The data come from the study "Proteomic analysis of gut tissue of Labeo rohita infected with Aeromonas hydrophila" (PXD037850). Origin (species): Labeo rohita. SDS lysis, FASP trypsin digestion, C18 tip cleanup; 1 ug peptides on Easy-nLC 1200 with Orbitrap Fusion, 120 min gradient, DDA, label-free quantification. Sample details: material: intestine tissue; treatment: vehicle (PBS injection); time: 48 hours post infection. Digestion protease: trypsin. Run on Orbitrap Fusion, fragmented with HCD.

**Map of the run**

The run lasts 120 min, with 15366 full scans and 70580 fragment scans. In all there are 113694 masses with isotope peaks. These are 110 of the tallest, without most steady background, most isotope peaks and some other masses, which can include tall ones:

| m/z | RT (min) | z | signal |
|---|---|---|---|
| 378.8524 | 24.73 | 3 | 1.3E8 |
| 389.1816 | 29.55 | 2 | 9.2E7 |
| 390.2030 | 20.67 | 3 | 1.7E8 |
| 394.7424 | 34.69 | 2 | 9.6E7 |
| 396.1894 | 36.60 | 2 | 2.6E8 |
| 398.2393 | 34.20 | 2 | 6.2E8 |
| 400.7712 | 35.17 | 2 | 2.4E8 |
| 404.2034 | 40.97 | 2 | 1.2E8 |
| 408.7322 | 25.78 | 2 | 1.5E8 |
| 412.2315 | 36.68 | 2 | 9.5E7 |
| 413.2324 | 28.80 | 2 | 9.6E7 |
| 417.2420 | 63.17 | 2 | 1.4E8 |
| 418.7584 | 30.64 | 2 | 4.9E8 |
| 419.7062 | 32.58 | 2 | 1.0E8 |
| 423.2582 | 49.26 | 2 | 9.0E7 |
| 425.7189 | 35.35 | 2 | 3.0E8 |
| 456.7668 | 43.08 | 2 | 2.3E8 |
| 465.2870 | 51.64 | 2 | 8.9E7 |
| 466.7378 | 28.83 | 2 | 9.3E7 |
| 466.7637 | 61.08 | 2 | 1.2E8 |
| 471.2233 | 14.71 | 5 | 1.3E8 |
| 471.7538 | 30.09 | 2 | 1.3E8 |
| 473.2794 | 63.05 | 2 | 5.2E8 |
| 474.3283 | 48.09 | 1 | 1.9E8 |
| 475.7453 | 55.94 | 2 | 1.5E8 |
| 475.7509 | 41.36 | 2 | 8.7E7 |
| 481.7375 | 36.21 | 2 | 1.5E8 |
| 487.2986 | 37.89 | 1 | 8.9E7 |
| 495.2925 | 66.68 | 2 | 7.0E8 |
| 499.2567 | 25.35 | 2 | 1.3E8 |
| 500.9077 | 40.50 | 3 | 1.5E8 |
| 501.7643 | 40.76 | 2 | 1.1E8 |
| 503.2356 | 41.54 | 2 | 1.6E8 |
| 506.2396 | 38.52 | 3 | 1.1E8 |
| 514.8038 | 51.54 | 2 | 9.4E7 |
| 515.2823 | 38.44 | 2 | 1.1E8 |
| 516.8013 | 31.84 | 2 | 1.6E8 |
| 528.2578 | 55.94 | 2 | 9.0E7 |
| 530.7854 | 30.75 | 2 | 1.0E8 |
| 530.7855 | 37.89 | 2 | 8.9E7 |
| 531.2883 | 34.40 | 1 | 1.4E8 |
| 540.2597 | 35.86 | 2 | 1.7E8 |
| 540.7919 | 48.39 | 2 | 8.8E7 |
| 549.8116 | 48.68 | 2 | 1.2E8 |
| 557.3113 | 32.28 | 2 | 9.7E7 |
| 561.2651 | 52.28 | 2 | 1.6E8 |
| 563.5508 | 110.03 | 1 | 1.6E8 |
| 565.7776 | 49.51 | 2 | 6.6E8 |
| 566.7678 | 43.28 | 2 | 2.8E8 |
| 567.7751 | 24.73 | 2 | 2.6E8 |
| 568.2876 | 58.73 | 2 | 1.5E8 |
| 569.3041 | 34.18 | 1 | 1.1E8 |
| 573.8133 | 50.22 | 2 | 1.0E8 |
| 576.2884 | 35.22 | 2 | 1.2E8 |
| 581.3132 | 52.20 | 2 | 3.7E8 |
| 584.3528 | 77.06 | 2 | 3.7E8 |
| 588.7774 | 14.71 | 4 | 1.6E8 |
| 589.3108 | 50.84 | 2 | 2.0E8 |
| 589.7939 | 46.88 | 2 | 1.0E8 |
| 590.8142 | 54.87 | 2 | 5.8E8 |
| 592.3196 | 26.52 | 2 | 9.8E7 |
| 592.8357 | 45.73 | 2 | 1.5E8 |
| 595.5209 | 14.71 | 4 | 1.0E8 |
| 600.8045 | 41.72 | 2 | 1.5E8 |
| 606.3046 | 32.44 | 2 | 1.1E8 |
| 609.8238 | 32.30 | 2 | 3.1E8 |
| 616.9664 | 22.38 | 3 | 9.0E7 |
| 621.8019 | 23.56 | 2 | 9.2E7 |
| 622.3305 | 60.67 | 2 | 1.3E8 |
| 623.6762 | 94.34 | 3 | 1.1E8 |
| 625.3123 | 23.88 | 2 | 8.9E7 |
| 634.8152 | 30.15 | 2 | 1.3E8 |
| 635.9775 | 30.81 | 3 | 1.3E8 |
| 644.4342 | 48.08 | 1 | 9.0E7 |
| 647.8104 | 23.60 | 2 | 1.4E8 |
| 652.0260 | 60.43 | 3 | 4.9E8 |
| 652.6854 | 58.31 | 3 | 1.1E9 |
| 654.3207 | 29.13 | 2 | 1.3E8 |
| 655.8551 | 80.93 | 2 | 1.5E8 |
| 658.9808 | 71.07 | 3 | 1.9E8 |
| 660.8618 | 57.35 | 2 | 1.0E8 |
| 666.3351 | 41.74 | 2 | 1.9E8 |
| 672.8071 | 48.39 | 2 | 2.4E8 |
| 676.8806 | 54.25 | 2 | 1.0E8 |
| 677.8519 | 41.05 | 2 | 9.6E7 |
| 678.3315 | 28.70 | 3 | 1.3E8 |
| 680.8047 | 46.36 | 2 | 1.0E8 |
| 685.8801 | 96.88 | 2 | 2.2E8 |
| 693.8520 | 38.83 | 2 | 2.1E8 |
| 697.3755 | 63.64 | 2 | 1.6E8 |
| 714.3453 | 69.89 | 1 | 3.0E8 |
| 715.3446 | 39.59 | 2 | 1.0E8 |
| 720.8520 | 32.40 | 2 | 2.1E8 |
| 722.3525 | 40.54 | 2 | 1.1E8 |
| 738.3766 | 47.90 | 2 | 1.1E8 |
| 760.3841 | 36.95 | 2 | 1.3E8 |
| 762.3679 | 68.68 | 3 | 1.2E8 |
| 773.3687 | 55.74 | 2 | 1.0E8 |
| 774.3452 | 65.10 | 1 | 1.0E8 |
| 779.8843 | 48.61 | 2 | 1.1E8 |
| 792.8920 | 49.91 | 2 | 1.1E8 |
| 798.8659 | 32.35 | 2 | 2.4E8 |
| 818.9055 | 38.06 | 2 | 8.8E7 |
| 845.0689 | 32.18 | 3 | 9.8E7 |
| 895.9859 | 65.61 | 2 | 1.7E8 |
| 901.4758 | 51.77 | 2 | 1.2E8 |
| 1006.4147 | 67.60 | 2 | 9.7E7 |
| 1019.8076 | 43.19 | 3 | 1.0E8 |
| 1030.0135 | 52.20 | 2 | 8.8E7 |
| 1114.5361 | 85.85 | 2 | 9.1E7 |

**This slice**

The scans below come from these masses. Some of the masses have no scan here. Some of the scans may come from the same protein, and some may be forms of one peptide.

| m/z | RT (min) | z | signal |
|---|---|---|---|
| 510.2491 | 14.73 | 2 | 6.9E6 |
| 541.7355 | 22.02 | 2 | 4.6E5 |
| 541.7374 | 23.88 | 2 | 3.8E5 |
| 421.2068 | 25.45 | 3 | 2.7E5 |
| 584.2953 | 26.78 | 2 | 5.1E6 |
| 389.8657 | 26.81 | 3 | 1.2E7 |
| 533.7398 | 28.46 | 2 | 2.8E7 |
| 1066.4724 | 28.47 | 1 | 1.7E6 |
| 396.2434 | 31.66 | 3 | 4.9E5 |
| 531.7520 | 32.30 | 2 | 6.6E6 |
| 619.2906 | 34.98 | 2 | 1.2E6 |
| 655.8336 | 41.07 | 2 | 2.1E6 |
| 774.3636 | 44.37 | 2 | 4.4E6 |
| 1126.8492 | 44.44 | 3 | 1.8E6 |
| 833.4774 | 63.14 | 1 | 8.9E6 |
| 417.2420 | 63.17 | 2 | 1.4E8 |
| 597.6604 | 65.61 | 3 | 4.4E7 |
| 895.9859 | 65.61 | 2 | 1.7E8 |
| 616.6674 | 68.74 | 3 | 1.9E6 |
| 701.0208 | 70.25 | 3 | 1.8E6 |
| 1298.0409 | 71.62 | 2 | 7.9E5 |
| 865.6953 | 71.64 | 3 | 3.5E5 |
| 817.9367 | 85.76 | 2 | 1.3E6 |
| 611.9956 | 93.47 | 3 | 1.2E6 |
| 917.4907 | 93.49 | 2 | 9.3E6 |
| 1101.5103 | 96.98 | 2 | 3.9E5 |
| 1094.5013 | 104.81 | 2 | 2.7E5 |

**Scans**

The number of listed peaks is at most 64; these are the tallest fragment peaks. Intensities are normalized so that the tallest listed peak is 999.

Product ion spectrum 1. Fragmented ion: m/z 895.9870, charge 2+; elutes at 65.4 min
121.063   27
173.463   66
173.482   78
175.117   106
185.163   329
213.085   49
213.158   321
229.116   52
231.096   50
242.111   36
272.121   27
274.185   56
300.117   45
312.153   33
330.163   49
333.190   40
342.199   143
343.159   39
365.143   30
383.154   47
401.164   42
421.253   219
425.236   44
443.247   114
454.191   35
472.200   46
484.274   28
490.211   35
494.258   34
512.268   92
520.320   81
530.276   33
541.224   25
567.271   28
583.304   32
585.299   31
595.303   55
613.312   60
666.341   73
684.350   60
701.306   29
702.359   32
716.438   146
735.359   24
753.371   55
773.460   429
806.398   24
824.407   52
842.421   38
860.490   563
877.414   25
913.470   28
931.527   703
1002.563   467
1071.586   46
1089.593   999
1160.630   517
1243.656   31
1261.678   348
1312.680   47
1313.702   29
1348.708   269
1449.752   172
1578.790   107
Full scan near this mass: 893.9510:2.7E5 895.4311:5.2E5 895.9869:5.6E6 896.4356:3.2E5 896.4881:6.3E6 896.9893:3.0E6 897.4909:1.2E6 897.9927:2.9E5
Likeliest peptide: LVETSTASAASGPVVFVR
Confidence: 99%
Protein: Gastrotropin-like protein (ROHU_003058, A0A498LG54)
Assigned peaks: 175.117 = y1, 185.163 = a2, 213.085 = int. ET-H2O, 213.158 = b2, 229.116 = int. VE, 231.096 = int. ET, 242.111 = int. SGP, 274.185 = y2, 312.153 = int. VET-H2O, 330.163 = int. VET, 342.199 = b3, 421.253 = y3, 425.236 = b4-H2O, 443.247 = b4, 512.268 = b5-H2O, 520.320 = y4, 530.276 = b5, 613.312 = b6-H2O, 666.341 = y14-NH3 2+, 684.350 = b7-H2O, 702.359 = b7, 716.438 = y6, 773.460 = y7, 842.421 = b9-H2O, 860.490 = y8, 931.527 = y9, 1002.563 = y10, 1071.586 = y11-H2O, 1089.593 = y11, 1160.630 = y12, 1243.656 = y13-H2O, 1261.678 = y13, 1348.708 = y14, 1449.752 = y15, 1578.790 = y16

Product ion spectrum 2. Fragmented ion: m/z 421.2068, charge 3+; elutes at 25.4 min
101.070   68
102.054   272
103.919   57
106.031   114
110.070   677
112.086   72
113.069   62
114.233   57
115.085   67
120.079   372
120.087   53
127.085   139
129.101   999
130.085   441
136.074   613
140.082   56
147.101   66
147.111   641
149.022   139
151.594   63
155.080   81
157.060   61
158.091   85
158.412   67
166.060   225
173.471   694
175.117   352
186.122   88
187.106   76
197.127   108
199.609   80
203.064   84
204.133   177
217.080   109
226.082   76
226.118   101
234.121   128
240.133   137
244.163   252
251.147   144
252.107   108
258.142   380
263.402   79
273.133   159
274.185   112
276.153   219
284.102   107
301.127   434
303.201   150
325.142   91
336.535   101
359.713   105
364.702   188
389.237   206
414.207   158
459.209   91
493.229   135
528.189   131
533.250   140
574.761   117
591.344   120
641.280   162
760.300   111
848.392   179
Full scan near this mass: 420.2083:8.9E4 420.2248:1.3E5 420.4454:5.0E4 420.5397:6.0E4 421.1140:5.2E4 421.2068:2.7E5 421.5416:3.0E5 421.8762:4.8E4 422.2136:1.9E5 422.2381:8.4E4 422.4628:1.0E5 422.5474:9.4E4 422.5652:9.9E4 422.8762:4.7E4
Likeliest peptide: LYHNESEIEK
Confidence: 99%
Protein: Structural maintenance of chromosomes protein (ROHU_014118, A0A498NVU8)
Assigned peaks: 102.054 = Imm-E, 110.070 = Imm-H, 129.101 = y1-H2O, 130.085 = y1-NH3, 136.074 = Imm-Y, 147.111 = y1, 258.142 = y2-H2O, 276.153 = y2, 389.237 = y3, 414.207 = b3, 493.229 = y8 2+, 574.761 = y9 2+, 848.392 = y7

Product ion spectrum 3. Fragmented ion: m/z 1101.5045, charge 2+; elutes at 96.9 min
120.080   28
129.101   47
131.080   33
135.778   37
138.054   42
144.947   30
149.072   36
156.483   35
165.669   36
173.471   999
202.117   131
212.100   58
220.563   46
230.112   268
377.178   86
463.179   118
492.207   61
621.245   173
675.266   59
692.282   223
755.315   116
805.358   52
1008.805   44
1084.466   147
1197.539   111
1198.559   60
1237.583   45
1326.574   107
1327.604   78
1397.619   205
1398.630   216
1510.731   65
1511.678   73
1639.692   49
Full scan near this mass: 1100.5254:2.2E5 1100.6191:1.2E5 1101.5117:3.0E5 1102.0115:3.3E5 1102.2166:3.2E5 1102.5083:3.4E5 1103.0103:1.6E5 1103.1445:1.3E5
Likeliest peptide: (cam)-TAFDEAIAELDSLNEESYK
Confidence: 40%
Protein: 14-3-3 protein beta/alpha-A (H4Q32_017617, A0ABQ8LZ43), if the peptide is right
Assigned peaks: 120.080 = Imm-F, 129.101 = y1-H2O, 131.080 = a1, 202.117 = a2, 212.100 = b2-H2O, 230.112 = b2, 377.178 = b3, 463.179 = int. AFDE, 492.207 = b4, 621.245 = b5, 692.282 = b6, 805.358 = b7, 1084.466 = y9, 1197.539 = y10, 1326.574 = y11, 1397.619 = y12, 1398.630 = y12 13C, 1510.731 = y13

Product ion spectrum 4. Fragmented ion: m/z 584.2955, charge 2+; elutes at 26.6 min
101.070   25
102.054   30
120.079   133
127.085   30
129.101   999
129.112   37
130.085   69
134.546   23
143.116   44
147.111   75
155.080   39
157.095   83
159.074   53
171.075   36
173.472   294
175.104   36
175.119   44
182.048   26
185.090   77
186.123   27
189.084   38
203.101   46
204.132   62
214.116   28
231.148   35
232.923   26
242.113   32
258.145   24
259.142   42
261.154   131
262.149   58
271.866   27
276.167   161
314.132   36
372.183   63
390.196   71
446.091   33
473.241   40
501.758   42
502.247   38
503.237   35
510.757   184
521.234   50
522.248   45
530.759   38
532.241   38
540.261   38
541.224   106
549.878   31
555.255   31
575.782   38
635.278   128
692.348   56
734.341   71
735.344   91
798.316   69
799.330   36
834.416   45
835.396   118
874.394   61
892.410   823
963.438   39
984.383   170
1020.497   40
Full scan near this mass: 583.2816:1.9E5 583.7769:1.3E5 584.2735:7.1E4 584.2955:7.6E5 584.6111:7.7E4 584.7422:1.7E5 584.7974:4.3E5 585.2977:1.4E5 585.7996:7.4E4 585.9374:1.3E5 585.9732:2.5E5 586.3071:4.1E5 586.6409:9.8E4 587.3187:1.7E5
Likeliest peptide: FKGTVNMEGGK
Confidence: 99%
Protein: Gastrotropin-like protein (ROHU_003058, A0A498LG54)
Assigned peaks: 102.054 = Imm-E, 120.079 = Imm-F, 129.101 = y1-H2O, 130.085 = y1-NH3, 147.111 = y1, 159.074 = int. GT, 186.123 = y2-H2O, 204.132 = y2, 214.116 = int. VN, 258.145 = int. GTV, 259.142 = b2-NH3, 261.154 = y3, 276.167 = b2, 372.183 = y4-H2O, 390.196 = y4, 501.758 = y10-H2O 2+, 502.247 = y10-NH3 2+, 510.757 = y10 2+, 521.234 = y5, 575.782 = prec-NH3 2+, 635.278 = y6, 734.341 = y7, 835.396 = y8, 874.394 = y9-H2O, 892.410 = y9, 1020.497 = y10

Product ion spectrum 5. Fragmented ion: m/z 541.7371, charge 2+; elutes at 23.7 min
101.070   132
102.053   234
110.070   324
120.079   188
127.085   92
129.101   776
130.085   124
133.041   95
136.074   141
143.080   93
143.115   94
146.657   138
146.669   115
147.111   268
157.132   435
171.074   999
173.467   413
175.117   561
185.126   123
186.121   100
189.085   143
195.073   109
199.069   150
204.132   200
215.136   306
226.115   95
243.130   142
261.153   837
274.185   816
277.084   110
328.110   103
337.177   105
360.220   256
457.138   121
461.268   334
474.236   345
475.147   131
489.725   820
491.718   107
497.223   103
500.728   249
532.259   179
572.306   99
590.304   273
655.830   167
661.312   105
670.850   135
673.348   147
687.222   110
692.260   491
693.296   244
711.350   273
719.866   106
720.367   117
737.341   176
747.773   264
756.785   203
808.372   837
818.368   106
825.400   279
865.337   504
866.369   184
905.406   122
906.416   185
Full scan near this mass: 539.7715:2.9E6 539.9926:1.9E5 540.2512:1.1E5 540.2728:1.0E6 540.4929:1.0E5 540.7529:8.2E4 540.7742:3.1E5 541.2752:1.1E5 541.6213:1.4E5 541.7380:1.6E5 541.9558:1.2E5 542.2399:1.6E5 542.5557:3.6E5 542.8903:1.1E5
Likeliest peptide: ESEM(ox)ETVGGK
Confidence: 99%
Protein: Gastrotropin-like protein (ROHU_003058, A0A498LG54)
Assigned peaks: 102.053 = a1, 129.101 = y1-H2O, 130.085 = y1-NH3, 147.111 = y1, 186.121 = y2-H2O, 189.085 = a2, 199.069 = b2-H2O, 204.132 = y2, 261.153 = y3, 328.110 = b3-H2O, 360.220 = y4, 461.268 = y5, 475.147 = b4-H2O, 590.304 = y6, 673.348 = y7-CH4SO, 737.341 = y7

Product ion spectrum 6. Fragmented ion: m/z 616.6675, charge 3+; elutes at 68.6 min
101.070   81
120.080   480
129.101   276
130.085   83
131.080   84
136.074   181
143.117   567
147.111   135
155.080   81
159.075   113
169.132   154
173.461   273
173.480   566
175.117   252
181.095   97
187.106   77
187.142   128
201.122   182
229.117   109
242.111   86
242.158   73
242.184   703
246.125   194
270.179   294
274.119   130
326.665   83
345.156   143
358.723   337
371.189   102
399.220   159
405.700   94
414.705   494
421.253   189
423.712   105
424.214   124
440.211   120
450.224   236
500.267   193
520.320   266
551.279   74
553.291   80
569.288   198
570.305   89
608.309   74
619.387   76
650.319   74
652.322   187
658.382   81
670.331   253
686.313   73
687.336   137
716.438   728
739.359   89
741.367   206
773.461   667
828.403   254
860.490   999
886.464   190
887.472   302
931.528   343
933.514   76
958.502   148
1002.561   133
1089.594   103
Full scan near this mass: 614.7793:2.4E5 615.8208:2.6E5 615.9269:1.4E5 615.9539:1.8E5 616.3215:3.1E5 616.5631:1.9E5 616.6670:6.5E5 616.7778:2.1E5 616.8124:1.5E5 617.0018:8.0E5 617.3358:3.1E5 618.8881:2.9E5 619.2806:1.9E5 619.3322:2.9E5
Against scan 1, the neutral mass is about 57.02 Da heavier. Recurring here: scan 1's y3, y4, y6, y7, y8, y9, y10 and y11. Shifted by that mass: scan 1's b2 to 270.179, b3 to 399.220, b4 to 500.267.
Likeliest peptide: (cam)-LVETSTASAASGPVVFVR
Confidence: 70%
Protein: Gastrotropin-like protein (ROHU_003058, A0A498LG54), if the peptide is right
Assigned peaks: 120.080 = Imm-F, 131.080 = int. AS-CO, 143.117 = a1, 155.080 = int. GP, 159.075 = int. AS, 175.117 = y1, 201.122 = int. VE-CO, 229.117 = int. VE, 242.111 = int. SGP, 242.184 = a2, 270.179 = b2, 358.723 = y6 2+, 399.220 = b3, 421.253 = y3, 500.267 = b4, 520.320 = y4, 569.288 = b5-H2O, 619.387 = y5, 670.331 = b6-H2O, 716.438 = y6, 741.367 = b7-H2O, 773.461 = y7, 828.403 = b8-H2O, 860.490 = y8, 931.528 = y9, 1002.561 = y10, 1089.594 = y11

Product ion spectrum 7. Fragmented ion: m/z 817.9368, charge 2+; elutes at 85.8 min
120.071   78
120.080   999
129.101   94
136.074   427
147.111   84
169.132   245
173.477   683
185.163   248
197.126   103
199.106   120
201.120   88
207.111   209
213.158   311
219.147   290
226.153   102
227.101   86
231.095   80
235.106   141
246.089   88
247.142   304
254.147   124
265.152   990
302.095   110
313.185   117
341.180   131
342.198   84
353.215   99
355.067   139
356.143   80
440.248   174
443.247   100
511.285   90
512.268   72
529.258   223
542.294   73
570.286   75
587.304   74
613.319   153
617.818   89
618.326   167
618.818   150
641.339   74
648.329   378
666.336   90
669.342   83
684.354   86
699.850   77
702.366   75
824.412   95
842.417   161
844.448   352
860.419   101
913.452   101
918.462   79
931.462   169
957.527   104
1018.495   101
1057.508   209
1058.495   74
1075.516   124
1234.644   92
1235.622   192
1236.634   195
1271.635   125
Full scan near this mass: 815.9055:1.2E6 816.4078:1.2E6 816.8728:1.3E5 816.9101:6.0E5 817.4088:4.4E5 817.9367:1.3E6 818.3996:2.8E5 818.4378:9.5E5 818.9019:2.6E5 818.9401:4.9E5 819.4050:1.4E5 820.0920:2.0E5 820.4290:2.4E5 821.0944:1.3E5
Relative to scan 1, the neutral mass is about 156.10 Da lighter. Shared peaks include that scan's b2, b3, b4 and b7. Shifted by that mass: that scan's y3 to 265.152 (y2 here).
Likeliest peptide: LVETSTASAASGPVVFV
Confidence: 99%
Protein: Gastrotropin-like protein (ROHU_003058, A0A498LG54)
Assigned peaks: 120.080 = Imm-F, 185.163 = a2, 213.158 = b2, 247.142 = y2-H2O, 254.147 = int. GPV, 265.152 = y2, 341.180 = int. SGPV, 342.198 = b3, 353.215 = int. GPVV, 443.247 = b4, 512.268 = b5-H2O, 613.319 = b6-H2O, 684.354 = b7-H2O, 702.366 = b7, 842.417 = b9-H2O, 860.419 = b9, 913.452 = b10-H2O, 931.462 = b10, 1018.495 = b11, 1057.508 = b12-H2O, 1075.516 = b12, 1271.635 = b14

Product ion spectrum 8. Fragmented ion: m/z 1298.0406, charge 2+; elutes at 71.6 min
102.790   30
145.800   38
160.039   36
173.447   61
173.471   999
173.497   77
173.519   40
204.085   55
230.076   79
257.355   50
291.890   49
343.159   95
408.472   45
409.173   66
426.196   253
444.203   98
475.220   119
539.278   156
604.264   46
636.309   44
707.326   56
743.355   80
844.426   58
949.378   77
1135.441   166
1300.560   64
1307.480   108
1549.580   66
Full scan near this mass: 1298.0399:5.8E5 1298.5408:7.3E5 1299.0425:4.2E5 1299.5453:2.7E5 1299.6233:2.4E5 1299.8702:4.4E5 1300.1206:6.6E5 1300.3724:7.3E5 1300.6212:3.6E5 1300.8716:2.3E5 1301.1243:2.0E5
Likeliest peptide: DNLTLWTSDNQGDGEDTEEGREN
Confidence: 90%
Protein: 14-3-3 protein beta/alpha-A (H4Q32_017617, A0ABQ8LZ43)
Assigned peaks: 230.076 = b2, 343.159 = b3, 426.196 = b4-H2O, 444.203 = b4, 475.220 = y4, 539.278 = b5-H2O, 604.264 = y5, 743.355 = b6, 844.426 = b7, 949.378 = y8, 1135.441 = y10, 1307.480 = y12, 1549.580 = y14

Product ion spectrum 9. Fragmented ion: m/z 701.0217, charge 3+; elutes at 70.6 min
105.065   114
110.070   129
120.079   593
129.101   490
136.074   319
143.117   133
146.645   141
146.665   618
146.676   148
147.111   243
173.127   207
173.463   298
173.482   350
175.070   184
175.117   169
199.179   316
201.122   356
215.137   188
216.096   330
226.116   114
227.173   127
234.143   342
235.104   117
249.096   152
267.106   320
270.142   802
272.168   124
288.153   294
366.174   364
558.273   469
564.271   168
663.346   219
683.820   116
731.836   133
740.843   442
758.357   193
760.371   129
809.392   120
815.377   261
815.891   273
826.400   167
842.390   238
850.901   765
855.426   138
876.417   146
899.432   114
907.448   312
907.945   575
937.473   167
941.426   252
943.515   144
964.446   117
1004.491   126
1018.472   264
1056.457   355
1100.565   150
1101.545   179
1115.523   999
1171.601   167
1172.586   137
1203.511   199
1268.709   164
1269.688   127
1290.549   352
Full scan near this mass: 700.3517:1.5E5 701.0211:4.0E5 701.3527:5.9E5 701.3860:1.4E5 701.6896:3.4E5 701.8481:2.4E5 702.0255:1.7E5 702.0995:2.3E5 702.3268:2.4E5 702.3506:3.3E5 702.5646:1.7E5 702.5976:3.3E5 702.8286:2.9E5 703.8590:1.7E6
Likeliest peptide: SSIIANSQEAYKDAFEISK
Confidence: 99%
Protein: 14-3-3 protein beta/alpha-A (H4Q32_017617, A0ABQ8LZ43)
Assigned peaks: 120.079 = Imm-F, 129.101 = y1-H2O, 136.074 = Imm-Y, 147.111 = y1, 175.070 = b2, 234.143 = y2, 270.142 = b3-H2O, 288.153 = b3, 758.357 = y13 2+, 809.392 = y7, 815.377 = y14 2+, 842.390 = y15-NH3 2+, 850.901 = y15 2+, 907.448 = y16 2+, 907.945 = y16 2+ 13C, 937.473 = y8, 1100.565 = y9, 1171.601 = y10

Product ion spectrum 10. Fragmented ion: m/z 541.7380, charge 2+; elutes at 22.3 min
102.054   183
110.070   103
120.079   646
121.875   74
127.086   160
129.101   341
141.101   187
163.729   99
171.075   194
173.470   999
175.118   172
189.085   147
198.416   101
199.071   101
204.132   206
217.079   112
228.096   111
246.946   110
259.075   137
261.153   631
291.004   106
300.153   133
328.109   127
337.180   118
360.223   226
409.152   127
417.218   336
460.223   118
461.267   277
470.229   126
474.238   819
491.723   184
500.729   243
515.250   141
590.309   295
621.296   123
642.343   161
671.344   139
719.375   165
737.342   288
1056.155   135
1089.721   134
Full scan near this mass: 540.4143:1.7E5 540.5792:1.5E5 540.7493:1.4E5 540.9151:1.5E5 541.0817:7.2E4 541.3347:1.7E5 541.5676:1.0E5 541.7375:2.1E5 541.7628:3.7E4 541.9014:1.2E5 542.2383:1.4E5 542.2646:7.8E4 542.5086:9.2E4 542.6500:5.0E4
Same precursor as scan 5. Shared peaks include scan 5's y2, y3, y4, y5, y6 and y7.
Likeliest peptide: ESEM(ox)ETVGGK
Confidence: 99%
Protein: Gastrotropin-like protein (ROHU_003058, A0A498LG54)
Assigned peaks: 102.054 = a1, 129.101 = y1-H2O, 189.085 = a2, 199.071 = b2-H2O, 204.132 = y2, 217.079 = b2, 261.153 = y3, 328.109 = b3-H2O, 360.223 = y4, 461.267 = y5, 590.309 = y6, 737.342 = y7

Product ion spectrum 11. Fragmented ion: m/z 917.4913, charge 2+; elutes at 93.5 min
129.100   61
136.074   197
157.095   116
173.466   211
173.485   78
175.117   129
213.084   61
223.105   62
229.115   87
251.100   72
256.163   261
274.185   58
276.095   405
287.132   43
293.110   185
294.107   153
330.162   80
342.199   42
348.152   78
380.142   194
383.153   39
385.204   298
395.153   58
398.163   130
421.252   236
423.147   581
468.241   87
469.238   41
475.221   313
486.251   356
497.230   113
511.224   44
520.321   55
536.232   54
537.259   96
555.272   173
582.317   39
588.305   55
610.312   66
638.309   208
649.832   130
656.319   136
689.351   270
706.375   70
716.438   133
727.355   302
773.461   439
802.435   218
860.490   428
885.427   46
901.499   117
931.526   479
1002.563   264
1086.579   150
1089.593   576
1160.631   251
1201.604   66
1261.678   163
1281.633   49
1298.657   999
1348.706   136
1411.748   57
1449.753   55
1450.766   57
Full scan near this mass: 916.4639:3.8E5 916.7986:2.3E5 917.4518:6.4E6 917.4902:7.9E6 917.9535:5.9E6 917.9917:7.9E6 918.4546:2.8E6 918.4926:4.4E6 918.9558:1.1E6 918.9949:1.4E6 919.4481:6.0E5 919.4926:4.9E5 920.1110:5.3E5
Against scan 1, the neutral mass is about 43.01 Da heavier. The peaks in common include scan 1's y8, y9, y10, y11, y12, y13, y14 and y15. Moved by the same mass: scan 1's b2 to 256.163, b3 to 385.204, b4 to 486.251.
Likeliest peptide: (carb)-LVETSTASAASGPVVFVR
Confidence: 85%
Protein: Gastrotropin-like protein (ROHU_003058, A0A498LG54)
Assigned peaks: 129.100 = a1, 157.095 = b1, 175.117 = y1, 229.115 = int. VE, 256.163 = b2, 274.185 = y2, 287.132 = int. AASG, 330.162 = int. VET, 385.204 = b3, 421.252 = y3, 468.241 = b4-H2O, 486.251 = b4, 520.321 = y4, 555.272 = b5-H2O, 656.319 = b6-H2O, 716.438 = y6, 727.355 = b7-H2O, 773.461 = y7, 860.490 = y8, 885.427 = b9-H2O, 931.526 = y9, 1002.563 = y10, 1089.593 = y11, 1160.631 = y12, 1261.678 = y13, 1348.706 = y14, 1449.753 = y15, 1450.766 = y15 13C

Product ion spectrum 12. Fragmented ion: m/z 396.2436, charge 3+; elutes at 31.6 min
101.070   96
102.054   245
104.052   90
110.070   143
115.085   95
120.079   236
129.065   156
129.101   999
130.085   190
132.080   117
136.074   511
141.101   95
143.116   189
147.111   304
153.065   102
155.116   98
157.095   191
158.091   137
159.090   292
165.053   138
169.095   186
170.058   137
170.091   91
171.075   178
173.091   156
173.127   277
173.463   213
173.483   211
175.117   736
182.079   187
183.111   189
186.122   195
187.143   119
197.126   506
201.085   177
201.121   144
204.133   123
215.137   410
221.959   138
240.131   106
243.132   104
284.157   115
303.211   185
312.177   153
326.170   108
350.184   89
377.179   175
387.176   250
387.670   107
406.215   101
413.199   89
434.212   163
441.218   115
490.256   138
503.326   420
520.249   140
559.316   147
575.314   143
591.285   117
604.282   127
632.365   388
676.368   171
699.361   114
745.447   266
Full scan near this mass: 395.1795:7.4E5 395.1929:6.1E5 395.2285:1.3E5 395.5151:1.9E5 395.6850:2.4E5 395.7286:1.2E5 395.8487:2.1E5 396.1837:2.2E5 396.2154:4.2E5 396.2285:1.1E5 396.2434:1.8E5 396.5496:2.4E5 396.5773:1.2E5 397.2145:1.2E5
Likeliest peptide: KAEILESIKR
Confidence: 99%
Protein: Structural maintenance of chromosomes protein (ROHU_014118, A0A498NVU8)
Assigned peaks: 102.054 = Imm-E, 158.091 = y1-NH3, 175.117 = y1, 183.111 = b2-NH3, 303.211 = y2, 503.326 = y4, 632.365 = y5, 745.447 = y6

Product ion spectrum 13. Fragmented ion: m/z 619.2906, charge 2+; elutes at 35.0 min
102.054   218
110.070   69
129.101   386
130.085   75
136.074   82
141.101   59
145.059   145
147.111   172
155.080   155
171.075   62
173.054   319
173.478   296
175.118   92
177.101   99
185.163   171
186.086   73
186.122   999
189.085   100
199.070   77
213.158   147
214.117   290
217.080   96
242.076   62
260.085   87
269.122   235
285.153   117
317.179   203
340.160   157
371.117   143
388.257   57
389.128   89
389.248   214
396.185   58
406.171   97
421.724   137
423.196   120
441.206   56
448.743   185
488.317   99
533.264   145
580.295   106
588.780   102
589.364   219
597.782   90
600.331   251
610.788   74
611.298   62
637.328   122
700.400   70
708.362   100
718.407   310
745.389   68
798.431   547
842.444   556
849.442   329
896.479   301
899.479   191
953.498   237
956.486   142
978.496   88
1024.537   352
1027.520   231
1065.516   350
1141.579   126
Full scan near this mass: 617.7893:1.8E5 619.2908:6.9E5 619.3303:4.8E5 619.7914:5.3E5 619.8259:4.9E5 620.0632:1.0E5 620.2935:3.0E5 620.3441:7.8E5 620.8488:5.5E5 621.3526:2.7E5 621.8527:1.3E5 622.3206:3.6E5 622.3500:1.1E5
Likeliest peptide: (carb)-ESEMETVGGKK
Confidence: 90%
Protein: Gastrotropin-like protein (ROHU_003058, A0A498LG54)
Assigned peaks: 102.054 = Imm-E, 129.101 = y1-H2O, 130.085 = y1-NH3, 145.059 = a1, 147.111 = y1, 173.054 = b1, 214.117 = int. VGG, 242.076 = b2-H2O, 260.085 = b2, 371.117 = b3-H2O, 389.128 = b3, 389.248 = y4, 488.317 = y5, 533.264 = y10 2+, 589.364 = y6, 700.400 = y7-H2O, 718.407 = y7, 849.442 = y8, 978.496 = y9, 1065.516 = y10

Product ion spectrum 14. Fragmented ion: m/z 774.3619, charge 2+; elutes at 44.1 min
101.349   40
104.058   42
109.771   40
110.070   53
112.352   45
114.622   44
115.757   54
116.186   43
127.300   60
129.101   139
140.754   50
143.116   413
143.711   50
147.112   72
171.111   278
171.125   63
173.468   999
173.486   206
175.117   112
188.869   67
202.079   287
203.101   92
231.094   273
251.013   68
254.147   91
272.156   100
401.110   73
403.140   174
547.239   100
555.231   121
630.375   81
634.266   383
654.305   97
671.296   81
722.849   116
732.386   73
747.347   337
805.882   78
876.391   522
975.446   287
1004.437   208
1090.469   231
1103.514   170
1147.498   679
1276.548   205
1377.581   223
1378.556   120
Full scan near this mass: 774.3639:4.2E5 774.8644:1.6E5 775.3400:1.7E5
Likeliest peptide: AVTEGDVELSNEER
Confidence: 90%
Protein: 14-3-3 protein beta/alpha-A (H4Q32_017617, A0ABQ8LZ43)
Assigned peaks: 143.116 = a2, 171.111 = b2, 175.117 = y1, 254.147 = b3-H2O, 272.156 = b3, 403.140 = int. TEGD, 547.239 = y4, 555.231 = b6-H2O, 634.266 = y5, 654.305 = b7-H2O, 747.347 = y6, 876.391 = y7, 1147.498 = y10, 1276.548 = y11, 1377.581 = y12

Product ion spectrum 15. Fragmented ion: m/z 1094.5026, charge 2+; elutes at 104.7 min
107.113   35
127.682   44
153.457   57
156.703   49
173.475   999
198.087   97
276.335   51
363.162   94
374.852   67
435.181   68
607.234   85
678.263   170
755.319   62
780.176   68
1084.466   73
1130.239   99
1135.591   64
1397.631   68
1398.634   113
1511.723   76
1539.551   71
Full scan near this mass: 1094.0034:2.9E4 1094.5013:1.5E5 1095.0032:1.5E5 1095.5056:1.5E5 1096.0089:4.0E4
Likeliest peptide: (carb)-TAFDEAIAELDSLNEESYK
Confidence: 40%
Protein: 14-3-3 protein beta/alpha-A (H4Q32_017617, A0ABQ8LZ43), if the peptide is right
Assigned peaks: 198.087 = b2-H2O, 363.162 = b3, 607.234 = b5, 678.263 = b6, 1084.466 = y9, 1397.631 = y12, 1398.634 = y12 13C

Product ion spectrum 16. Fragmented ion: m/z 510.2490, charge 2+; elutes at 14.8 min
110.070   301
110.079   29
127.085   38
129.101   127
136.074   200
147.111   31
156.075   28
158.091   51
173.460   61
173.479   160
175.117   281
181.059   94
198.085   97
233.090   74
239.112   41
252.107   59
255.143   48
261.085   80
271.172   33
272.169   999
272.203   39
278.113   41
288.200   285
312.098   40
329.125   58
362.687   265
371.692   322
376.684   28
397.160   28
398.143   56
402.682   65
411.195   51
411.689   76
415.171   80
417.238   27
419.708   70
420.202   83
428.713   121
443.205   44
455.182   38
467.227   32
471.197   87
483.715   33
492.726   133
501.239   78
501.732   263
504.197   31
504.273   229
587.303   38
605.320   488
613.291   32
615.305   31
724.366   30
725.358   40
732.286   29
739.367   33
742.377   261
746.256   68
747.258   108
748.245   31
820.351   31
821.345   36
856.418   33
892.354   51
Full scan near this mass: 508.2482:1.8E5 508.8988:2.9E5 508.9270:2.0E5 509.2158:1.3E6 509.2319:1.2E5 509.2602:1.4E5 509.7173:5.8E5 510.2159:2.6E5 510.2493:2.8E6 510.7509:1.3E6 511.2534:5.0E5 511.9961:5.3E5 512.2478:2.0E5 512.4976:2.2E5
Likeliest peptide: YNHTSEIR
Confidence: 99%
Protein: Gastrotropin-like protein (ROHU_003058, A0A498LG54)
Assigned peaks: 110.070 = Imm-H, 136.074 = Imm-Y, 158.091 = y1-NH3, 175.117 = y1, 239.112 = int. HT, 252.107 = int. NH, 261.085 = b2-NH3, 271.172 = y2-NH3, 278.113 = b2, 288.200 = y2, 362.687 = y6-H2O 2+, 371.692 = y6 2+, 397.160 = b3-H2O, 398.143 = b3-NH3, 415.171 = b3, 417.238 = y3, 419.708 = y7-H2O 2+, 420.202 = y7-NH3 2+, 428.713 = y7 2+, 455.182 = int. HTSE, 501.239 = prec-H2O 2+, 501.732 = prec-NH3 2+, 504.273 = y4, 605.320 = y5, 724.366 = y6-H2O, 725.358 = y6-NH3, 732.286 = b6, 742.377 = y6, 856.418 = y7

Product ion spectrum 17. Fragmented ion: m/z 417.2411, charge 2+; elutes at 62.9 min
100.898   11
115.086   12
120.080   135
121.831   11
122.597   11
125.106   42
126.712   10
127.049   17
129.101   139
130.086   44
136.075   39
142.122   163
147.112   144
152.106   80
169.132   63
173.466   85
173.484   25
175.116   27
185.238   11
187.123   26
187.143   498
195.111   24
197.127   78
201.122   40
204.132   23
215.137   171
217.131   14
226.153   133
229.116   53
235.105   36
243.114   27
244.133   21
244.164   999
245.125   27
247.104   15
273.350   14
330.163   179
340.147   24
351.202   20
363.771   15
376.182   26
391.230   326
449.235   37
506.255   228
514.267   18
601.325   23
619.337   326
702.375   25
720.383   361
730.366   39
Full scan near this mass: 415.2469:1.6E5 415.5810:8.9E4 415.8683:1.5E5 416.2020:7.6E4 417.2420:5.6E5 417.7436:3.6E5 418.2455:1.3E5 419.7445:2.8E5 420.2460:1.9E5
Likeliest peptide: LTIDFPK
Confidence: 98%
Protein: Gastrotropin-like protein (ROHU_003058, A0A498LG54)
Assigned peaks: 120.080 = Imm-F, 129.101 = y1-H2O, 130.086 = y1-NH3, 147.112 = y1, 187.143 = a2, 197.127 = b2-H2O, 201.122 = int. ID-CO, 215.137 = b2, 217.131 = int. FP-CO, 226.153 = y2-H2O, 229.116 = int. ID, 244.164 = y2, 245.125 = int. FP, 330.163 = int. TID, 376.182 = int. IDF, 391.230 = y3, 506.255 = y4, 601.325 = y5-H2O, 619.337 = y5, 702.375 = y6-H2O, 720.383 = y6

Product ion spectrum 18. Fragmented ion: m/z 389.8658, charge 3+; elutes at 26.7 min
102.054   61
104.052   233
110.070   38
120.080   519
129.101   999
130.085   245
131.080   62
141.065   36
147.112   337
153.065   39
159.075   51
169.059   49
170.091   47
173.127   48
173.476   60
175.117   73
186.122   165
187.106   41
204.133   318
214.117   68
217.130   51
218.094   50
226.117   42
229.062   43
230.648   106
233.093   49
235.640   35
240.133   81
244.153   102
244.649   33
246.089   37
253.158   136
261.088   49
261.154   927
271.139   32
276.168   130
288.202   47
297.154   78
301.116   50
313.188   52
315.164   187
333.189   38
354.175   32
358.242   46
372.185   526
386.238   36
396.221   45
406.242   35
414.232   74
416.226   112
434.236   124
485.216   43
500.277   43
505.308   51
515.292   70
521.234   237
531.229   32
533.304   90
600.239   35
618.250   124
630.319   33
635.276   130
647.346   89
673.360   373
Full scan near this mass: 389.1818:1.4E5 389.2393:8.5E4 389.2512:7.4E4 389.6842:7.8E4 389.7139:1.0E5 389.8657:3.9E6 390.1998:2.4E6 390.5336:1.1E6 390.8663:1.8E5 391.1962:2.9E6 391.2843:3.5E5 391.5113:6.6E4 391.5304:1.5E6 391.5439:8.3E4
The same neutral mass as scan 4, at another charge and at about the same time. Recurring here: scan 4's b2, y1, y2, y3, y5 and y6.
Likeliest peptide: FKGTVNMEGGK
Confidence: 99%
Protein: Gastrotropin-like protein (ROHU_003058, A0A498LG54)
Assigned peaks: 102.054 = Imm-E, 104.052 = Imm-M, 120.080 = Imm-F, 129.101 = y1-H2O, 130.085 = y1-NH3, 131.080 = y3 2+, 141.065 = int. GT-H2O, 147.112 = y1, 159.075 = int. GT, 186.122 = y2-H2O, 187.106 = y2-NH3, 204.133 = y2, 214.117 = int. VN, 218.094 = int. NM-CO, 233.093 = int. ME-CO, 246.089 = int. NM, 261.088 = int. ME, 261.154 = y3, 276.168 = b2, 297.154 = int. TVN-H2O, 315.164 = int. TVN, 333.189 = b3, 372.185 = y4-H2O, 386.238 = int. KGTV, 406.242 = a4, 416.226 = b4-H2O, 434.236 = b4, 505.308 = a5, 515.292 = b5-H2O, 521.234 = y5, 533.304 = b5, 618.250 = y6-NH3, 630.319 = b6-NH3, 635.276 = y6, 647.346 = b6

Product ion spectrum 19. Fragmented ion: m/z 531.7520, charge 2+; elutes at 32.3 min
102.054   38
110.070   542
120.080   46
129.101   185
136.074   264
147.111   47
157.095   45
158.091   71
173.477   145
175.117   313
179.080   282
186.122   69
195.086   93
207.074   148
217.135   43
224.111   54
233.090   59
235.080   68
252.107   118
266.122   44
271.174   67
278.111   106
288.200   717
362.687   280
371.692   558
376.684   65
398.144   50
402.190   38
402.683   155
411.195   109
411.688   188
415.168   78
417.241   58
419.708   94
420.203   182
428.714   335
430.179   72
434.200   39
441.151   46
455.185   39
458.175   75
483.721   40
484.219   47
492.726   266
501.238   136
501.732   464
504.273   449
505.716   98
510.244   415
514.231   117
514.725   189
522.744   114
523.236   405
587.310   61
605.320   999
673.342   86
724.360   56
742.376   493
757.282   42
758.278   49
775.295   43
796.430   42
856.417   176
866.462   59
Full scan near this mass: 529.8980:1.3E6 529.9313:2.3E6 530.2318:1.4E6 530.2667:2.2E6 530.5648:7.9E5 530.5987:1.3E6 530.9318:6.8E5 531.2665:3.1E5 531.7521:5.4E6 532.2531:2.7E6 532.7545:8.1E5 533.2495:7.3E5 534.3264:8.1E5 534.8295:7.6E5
Compared with scan 16, this peptide measures about 43.01 Da heavier. Recurring here: scan 16's y2, y3, y4, y5, y6, y6 2+, y7 and y7 2+. Shifted by that mass: scan 16's b3 to 458.175, b6 to 775.295.
Likeliest peptide: (carb)-YNHTSEIR
Confidence: 90%
Protein: Gastrotropin-like protein (ROHU_003058, A0A498LG54)
Assigned peaks: 102.054 = Imm-E, 110.070 = Imm-H, 136.074 = Imm-Y, 158.091 = y1-NH3, 175.117 = y1, 179.080 = a1, 207.074 = b1, 224.111 = int. NH-CO, 252.107 = int. NH, 271.174 = y2-NH3, 288.200 = y2, 362.687 = y6-H2O 2+, 371.692 = y6 2+, 417.241 = y3, 419.708 = y7-H2O 2+, 420.203 = y7-NH3 2+, 428.714 = y7 2+, 430.179 = a3, 441.151 = b3-NH3, 455.185 = int. HTSE, 458.175 = b3, 504.273 = y4, 522.744 = prec-H2O 2+, 523.236 = prec-NH3 2+, 587.310 = y5-H2O, 605.320 = y5, 724.360 = y6-H2O, 742.376 = y6, 757.282 = b6-H2O, 775.295 = b6, 856.417 = y7

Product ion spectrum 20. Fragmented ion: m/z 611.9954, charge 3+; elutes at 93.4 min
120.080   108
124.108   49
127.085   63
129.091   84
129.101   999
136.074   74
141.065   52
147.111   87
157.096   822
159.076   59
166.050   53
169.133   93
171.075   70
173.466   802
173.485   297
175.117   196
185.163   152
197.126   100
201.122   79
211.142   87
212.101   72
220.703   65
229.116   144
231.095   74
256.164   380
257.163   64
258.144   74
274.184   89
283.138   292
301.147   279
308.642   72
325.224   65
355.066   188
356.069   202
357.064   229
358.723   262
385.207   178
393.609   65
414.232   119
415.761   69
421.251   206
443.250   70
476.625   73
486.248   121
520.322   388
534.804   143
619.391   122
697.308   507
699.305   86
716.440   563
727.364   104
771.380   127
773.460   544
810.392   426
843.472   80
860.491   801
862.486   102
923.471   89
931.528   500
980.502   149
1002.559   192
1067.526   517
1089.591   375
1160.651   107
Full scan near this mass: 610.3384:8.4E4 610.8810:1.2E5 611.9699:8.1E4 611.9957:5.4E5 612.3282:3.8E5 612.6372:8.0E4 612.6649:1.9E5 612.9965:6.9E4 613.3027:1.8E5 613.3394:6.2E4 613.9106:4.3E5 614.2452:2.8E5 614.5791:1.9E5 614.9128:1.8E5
Same neutral mass as scan 11, at another charge and at about the same time. The peaks in common include that scan's y3, y4, y6, y7, y8, y9, y10 and y11.
Likeliest peptide: (carb)-LVETSTASAASGPVVFVR
Confidence: 90%
Protein: Gastrotropin-like protein (ROHU_003058, A0A498LG54)
Assigned peaks: 120.080 = Imm-F, 129.101 = a1, 141.065 = int. AS-H2O, 157.096 = b1, 159.076 = int. AS, 169.133 = int. PV-CO, 175.117 = y1, 197.126 = int. PV, 201.122 = int. VE-CO, 229.116 = int. VE, 231.095 = int. ET, 256.164 = b2, 257.163 = y2-NH3, 274.184 = y2, 301.147 = int. ASAA, 358.723 = y6 2+, 385.207 = b3, 421.251 = y3, 486.248 = b4, 520.322 = y4, 619.391 = y5, 716.440 = y6, 727.364 = b7-H2O, 773.460 = y7, 843.472 = y8-NH3, 860.491 = y8, 931.528 = y9, 1002.559 = y10, 1089.591 = y11

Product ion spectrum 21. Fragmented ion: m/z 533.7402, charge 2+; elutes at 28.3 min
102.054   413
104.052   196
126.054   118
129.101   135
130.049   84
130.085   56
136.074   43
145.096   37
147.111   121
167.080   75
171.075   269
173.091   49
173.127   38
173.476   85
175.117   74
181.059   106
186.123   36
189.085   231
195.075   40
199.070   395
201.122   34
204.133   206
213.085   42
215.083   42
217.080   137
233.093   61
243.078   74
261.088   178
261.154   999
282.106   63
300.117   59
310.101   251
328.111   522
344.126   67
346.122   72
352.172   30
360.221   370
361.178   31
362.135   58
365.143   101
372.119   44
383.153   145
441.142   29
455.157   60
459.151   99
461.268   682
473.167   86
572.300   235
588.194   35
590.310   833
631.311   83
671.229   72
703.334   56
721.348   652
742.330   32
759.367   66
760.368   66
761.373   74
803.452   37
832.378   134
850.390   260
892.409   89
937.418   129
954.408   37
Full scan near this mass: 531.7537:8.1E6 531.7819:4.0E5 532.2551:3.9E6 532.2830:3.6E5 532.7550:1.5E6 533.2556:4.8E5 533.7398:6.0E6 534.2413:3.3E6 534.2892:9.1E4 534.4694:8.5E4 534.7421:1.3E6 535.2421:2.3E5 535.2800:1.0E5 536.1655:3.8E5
Relative to scan 5, this peptide measures about 15.99 Da lighter. The peaks in common include scan 5's y1, y2, y3, y4, y5 and y6. Moved by the same mass: scan 5's y7 to 721.348.
Likeliest peptide: ESEMETVGGK
Confidence: 99%
Protein: Gastrotropin-like protein (ROHU_003058, A0A498LG54)
Assigned peaks: 102.054 = a1, 104.052 = Imm-M, 129.101 = y1-H2O, 130.085 = y1-NH3, 147.111 = y1, 173.127 = int. TV-CO, 186.123 = y2-H2O, 189.085 = a2, 199.070 = b2-H2O, 201.122 = int. TV, 204.133 = y2, 217.080 = b2, 233.093 = int. EM-CO, 243.078 = int. EM-H2O, 261.088 = int. EM, 261.154 = y3, 328.111 = b3-H2O, 344.126 = int. MET-H2O, 346.122 = b3, 352.172 = y7-H2O 2+, 360.221 = y4, 361.178 = y7 2+, 362.135 = int. MET, 459.151 = b4-H2O, 461.268 = y5, 572.300 = y6-H2O, 588.194 = b5-H2O, 590.310 = y6, 703.334 = y7-H2O, 721.348 = y7, 832.378 = y8-H2O, 850.390 = y8, 937.418 = y9

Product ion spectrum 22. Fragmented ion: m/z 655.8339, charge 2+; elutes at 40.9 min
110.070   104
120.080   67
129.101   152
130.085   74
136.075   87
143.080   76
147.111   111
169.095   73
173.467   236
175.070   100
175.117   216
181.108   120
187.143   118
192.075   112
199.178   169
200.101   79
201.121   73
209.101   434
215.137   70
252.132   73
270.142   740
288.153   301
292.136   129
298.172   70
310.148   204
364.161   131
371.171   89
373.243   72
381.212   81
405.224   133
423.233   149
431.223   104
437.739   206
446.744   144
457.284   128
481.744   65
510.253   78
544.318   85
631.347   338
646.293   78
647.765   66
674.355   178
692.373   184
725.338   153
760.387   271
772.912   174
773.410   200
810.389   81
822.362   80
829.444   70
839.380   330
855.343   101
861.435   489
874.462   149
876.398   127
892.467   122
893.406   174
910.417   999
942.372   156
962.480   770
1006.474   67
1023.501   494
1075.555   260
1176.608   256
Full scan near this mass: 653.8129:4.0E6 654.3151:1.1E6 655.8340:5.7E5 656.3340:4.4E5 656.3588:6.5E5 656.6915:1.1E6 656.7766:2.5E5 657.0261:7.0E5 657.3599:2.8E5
Relative to scan 9, this peptide measures about 790.39 Da lighter. Shared peaks include scan 9's b2, b3 and y1. Shifted by that mass: scan 9's y10 to 381.212 (y3 here).
Likeliest peptide: SSIIANSQEAYK
Confidence: 99%
Protein: 14-3-3 protein beta/alpha-A (H4Q32_017617, A0ABQ8LZ43)
Assigned peaks: 129.101 = y1-H2O, 130.085 = y1-NH3, 136.075 = Imm-Y, 147.111 = y1, 175.070 = b2, 270.142 = b3-H2O, 288.153 = b3, 381.212 = y3, 510.253 = y4, 725.338 = y6, 822.362 = y7-NH3, 839.380 = y7, 910.417 = y8, 1006.474 = y9-NH3, 1023.501 = y9

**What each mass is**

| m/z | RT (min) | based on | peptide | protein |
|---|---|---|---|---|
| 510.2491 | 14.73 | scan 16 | YNHTSEIR | Gastrotropin-like protein (A0A498LG54) |
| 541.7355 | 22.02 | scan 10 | ESEM(ox)ETVGGK | Gastrotropin-like protein (A0A498LG54) |
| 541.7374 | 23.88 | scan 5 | ESEM(ox)ETVGGK | Gastrotropin-like protein (A0A498LG54) |
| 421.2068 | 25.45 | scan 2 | LYHNESEIEK | Structural maintenance of chromosomes protein (A0A498NVU8) |
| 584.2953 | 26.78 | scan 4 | FKGTVNMEGGK | Gastrotropin-like protein (A0A498LG54) |
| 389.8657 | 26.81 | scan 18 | FKGTVNMEGGK | Gastrotropin-like protein (A0A498LG54) |
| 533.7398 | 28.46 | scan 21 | ESEMETVGGK | Gastrotropin-like protein (A0A498LG54) |
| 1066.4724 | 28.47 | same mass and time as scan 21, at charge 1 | ESEMETVGGK | Gastrotropin-like protein (A0A498LG54) |
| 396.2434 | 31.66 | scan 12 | KAEILESIKR | Structural maintenance of chromosomes protein (A0A498NVU8) |
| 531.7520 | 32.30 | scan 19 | (carb)-YNHTSEIR | Gastrotropin-like protein (A0A498LG54) |
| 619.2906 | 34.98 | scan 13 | (carb)-ESEMETVGGKK | Gastrotropin-like protein (A0A498LG54) |
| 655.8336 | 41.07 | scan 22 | SSIIANSQEAYK | 14-3-3 protein beta/alpha-A (A0ABQ8LZ43) |
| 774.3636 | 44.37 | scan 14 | AVTEGDVELSNEER | 14-3-3 protein beta/alpha-A (A0ABQ8LZ43) |
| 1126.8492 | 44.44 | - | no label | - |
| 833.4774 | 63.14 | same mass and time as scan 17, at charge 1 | LTIDFPK | Gastrotropin-like protein (A0A498LG54) |
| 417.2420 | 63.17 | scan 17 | LTIDFPK | Gastrotropin-like protein (A0A498LG54) |
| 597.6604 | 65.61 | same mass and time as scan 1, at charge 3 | LVETSTASAASGPVVFVR | Gastrotropin-like protein (A0A498LG54) |
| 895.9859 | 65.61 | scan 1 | LVETSTASAASGPVVFVR | Gastrotropin-like protein (A0A498LG54) |
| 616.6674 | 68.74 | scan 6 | (cam)-LVETSTASAASGPVVFVR (uncertain) | Gastrotropin-like protein (A0A498LG54), if the peptide is right |
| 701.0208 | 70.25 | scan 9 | SSIIANSQEAYKDAFEISK | 14-3-3 protein beta/alpha-A (A0ABQ8LZ43) |
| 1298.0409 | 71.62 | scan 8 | DNLTLWTSDNQGDGEDTEEGREN | 14-3-3 protein beta/alpha-A (A0ABQ8LZ43) |
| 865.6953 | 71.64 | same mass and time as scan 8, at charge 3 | DNLTLWTSDNQGDGEDTEEGREN | 14-3-3 protein beta/alpha-A (A0ABQ8LZ43) |
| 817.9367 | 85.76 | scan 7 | LVETSTASAASGPVVFV | Gastrotropin-like protein (A0A498LG54) |
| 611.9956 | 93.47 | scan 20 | (carb)-LVETSTASAASGPVVFVR | Gastrotropin-like protein (A0A498LG54) |
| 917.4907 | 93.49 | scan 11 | (carb)-LVETSTASAASGPVVFVR | Gastrotropin-like protein (A0A498LG54) |
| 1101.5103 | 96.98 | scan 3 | (cam)-TAFDEAIAELDSLNEESYK (only a guess) | 14-3-3 protein beta/alpha-A (A0ABQ8LZ43), if the peptide is right |
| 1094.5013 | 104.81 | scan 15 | (carb)-TAFDEAIAELDSLNEESYK (only a guess) | 14-3-3 protein beta/alpha-A (A0ABQ8LZ43), if the peptide is right |

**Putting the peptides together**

- Scans 1, 4, 5, 7, 10, 11, 13, 16, 17, 18, 19, 20 and 21: 7 peptides of Gastrotropin-like protein (ROHU_003058, A0A498LG54). These scans cover residues 69-105 and 109-126 of its 131 residues. Scan 6 may belong here too.
- Scans 2 and 12: 2 peptides of Structural maintenance of chromosomes protein (ROHU_014118, A0A498NVU8). These scans cover residues 228-237 and 500-509 of its 1223 residues.
- Scans 8, 9, 14 and 22: 4 peptides of 14-3-3 protein beta/alpha-A (H4Q32_017617, A0ABQ8LZ43). These scans cover residues 106-119, 217-235 and 301-323 of its 323 residues. Scans 3 and 15 may belong here too.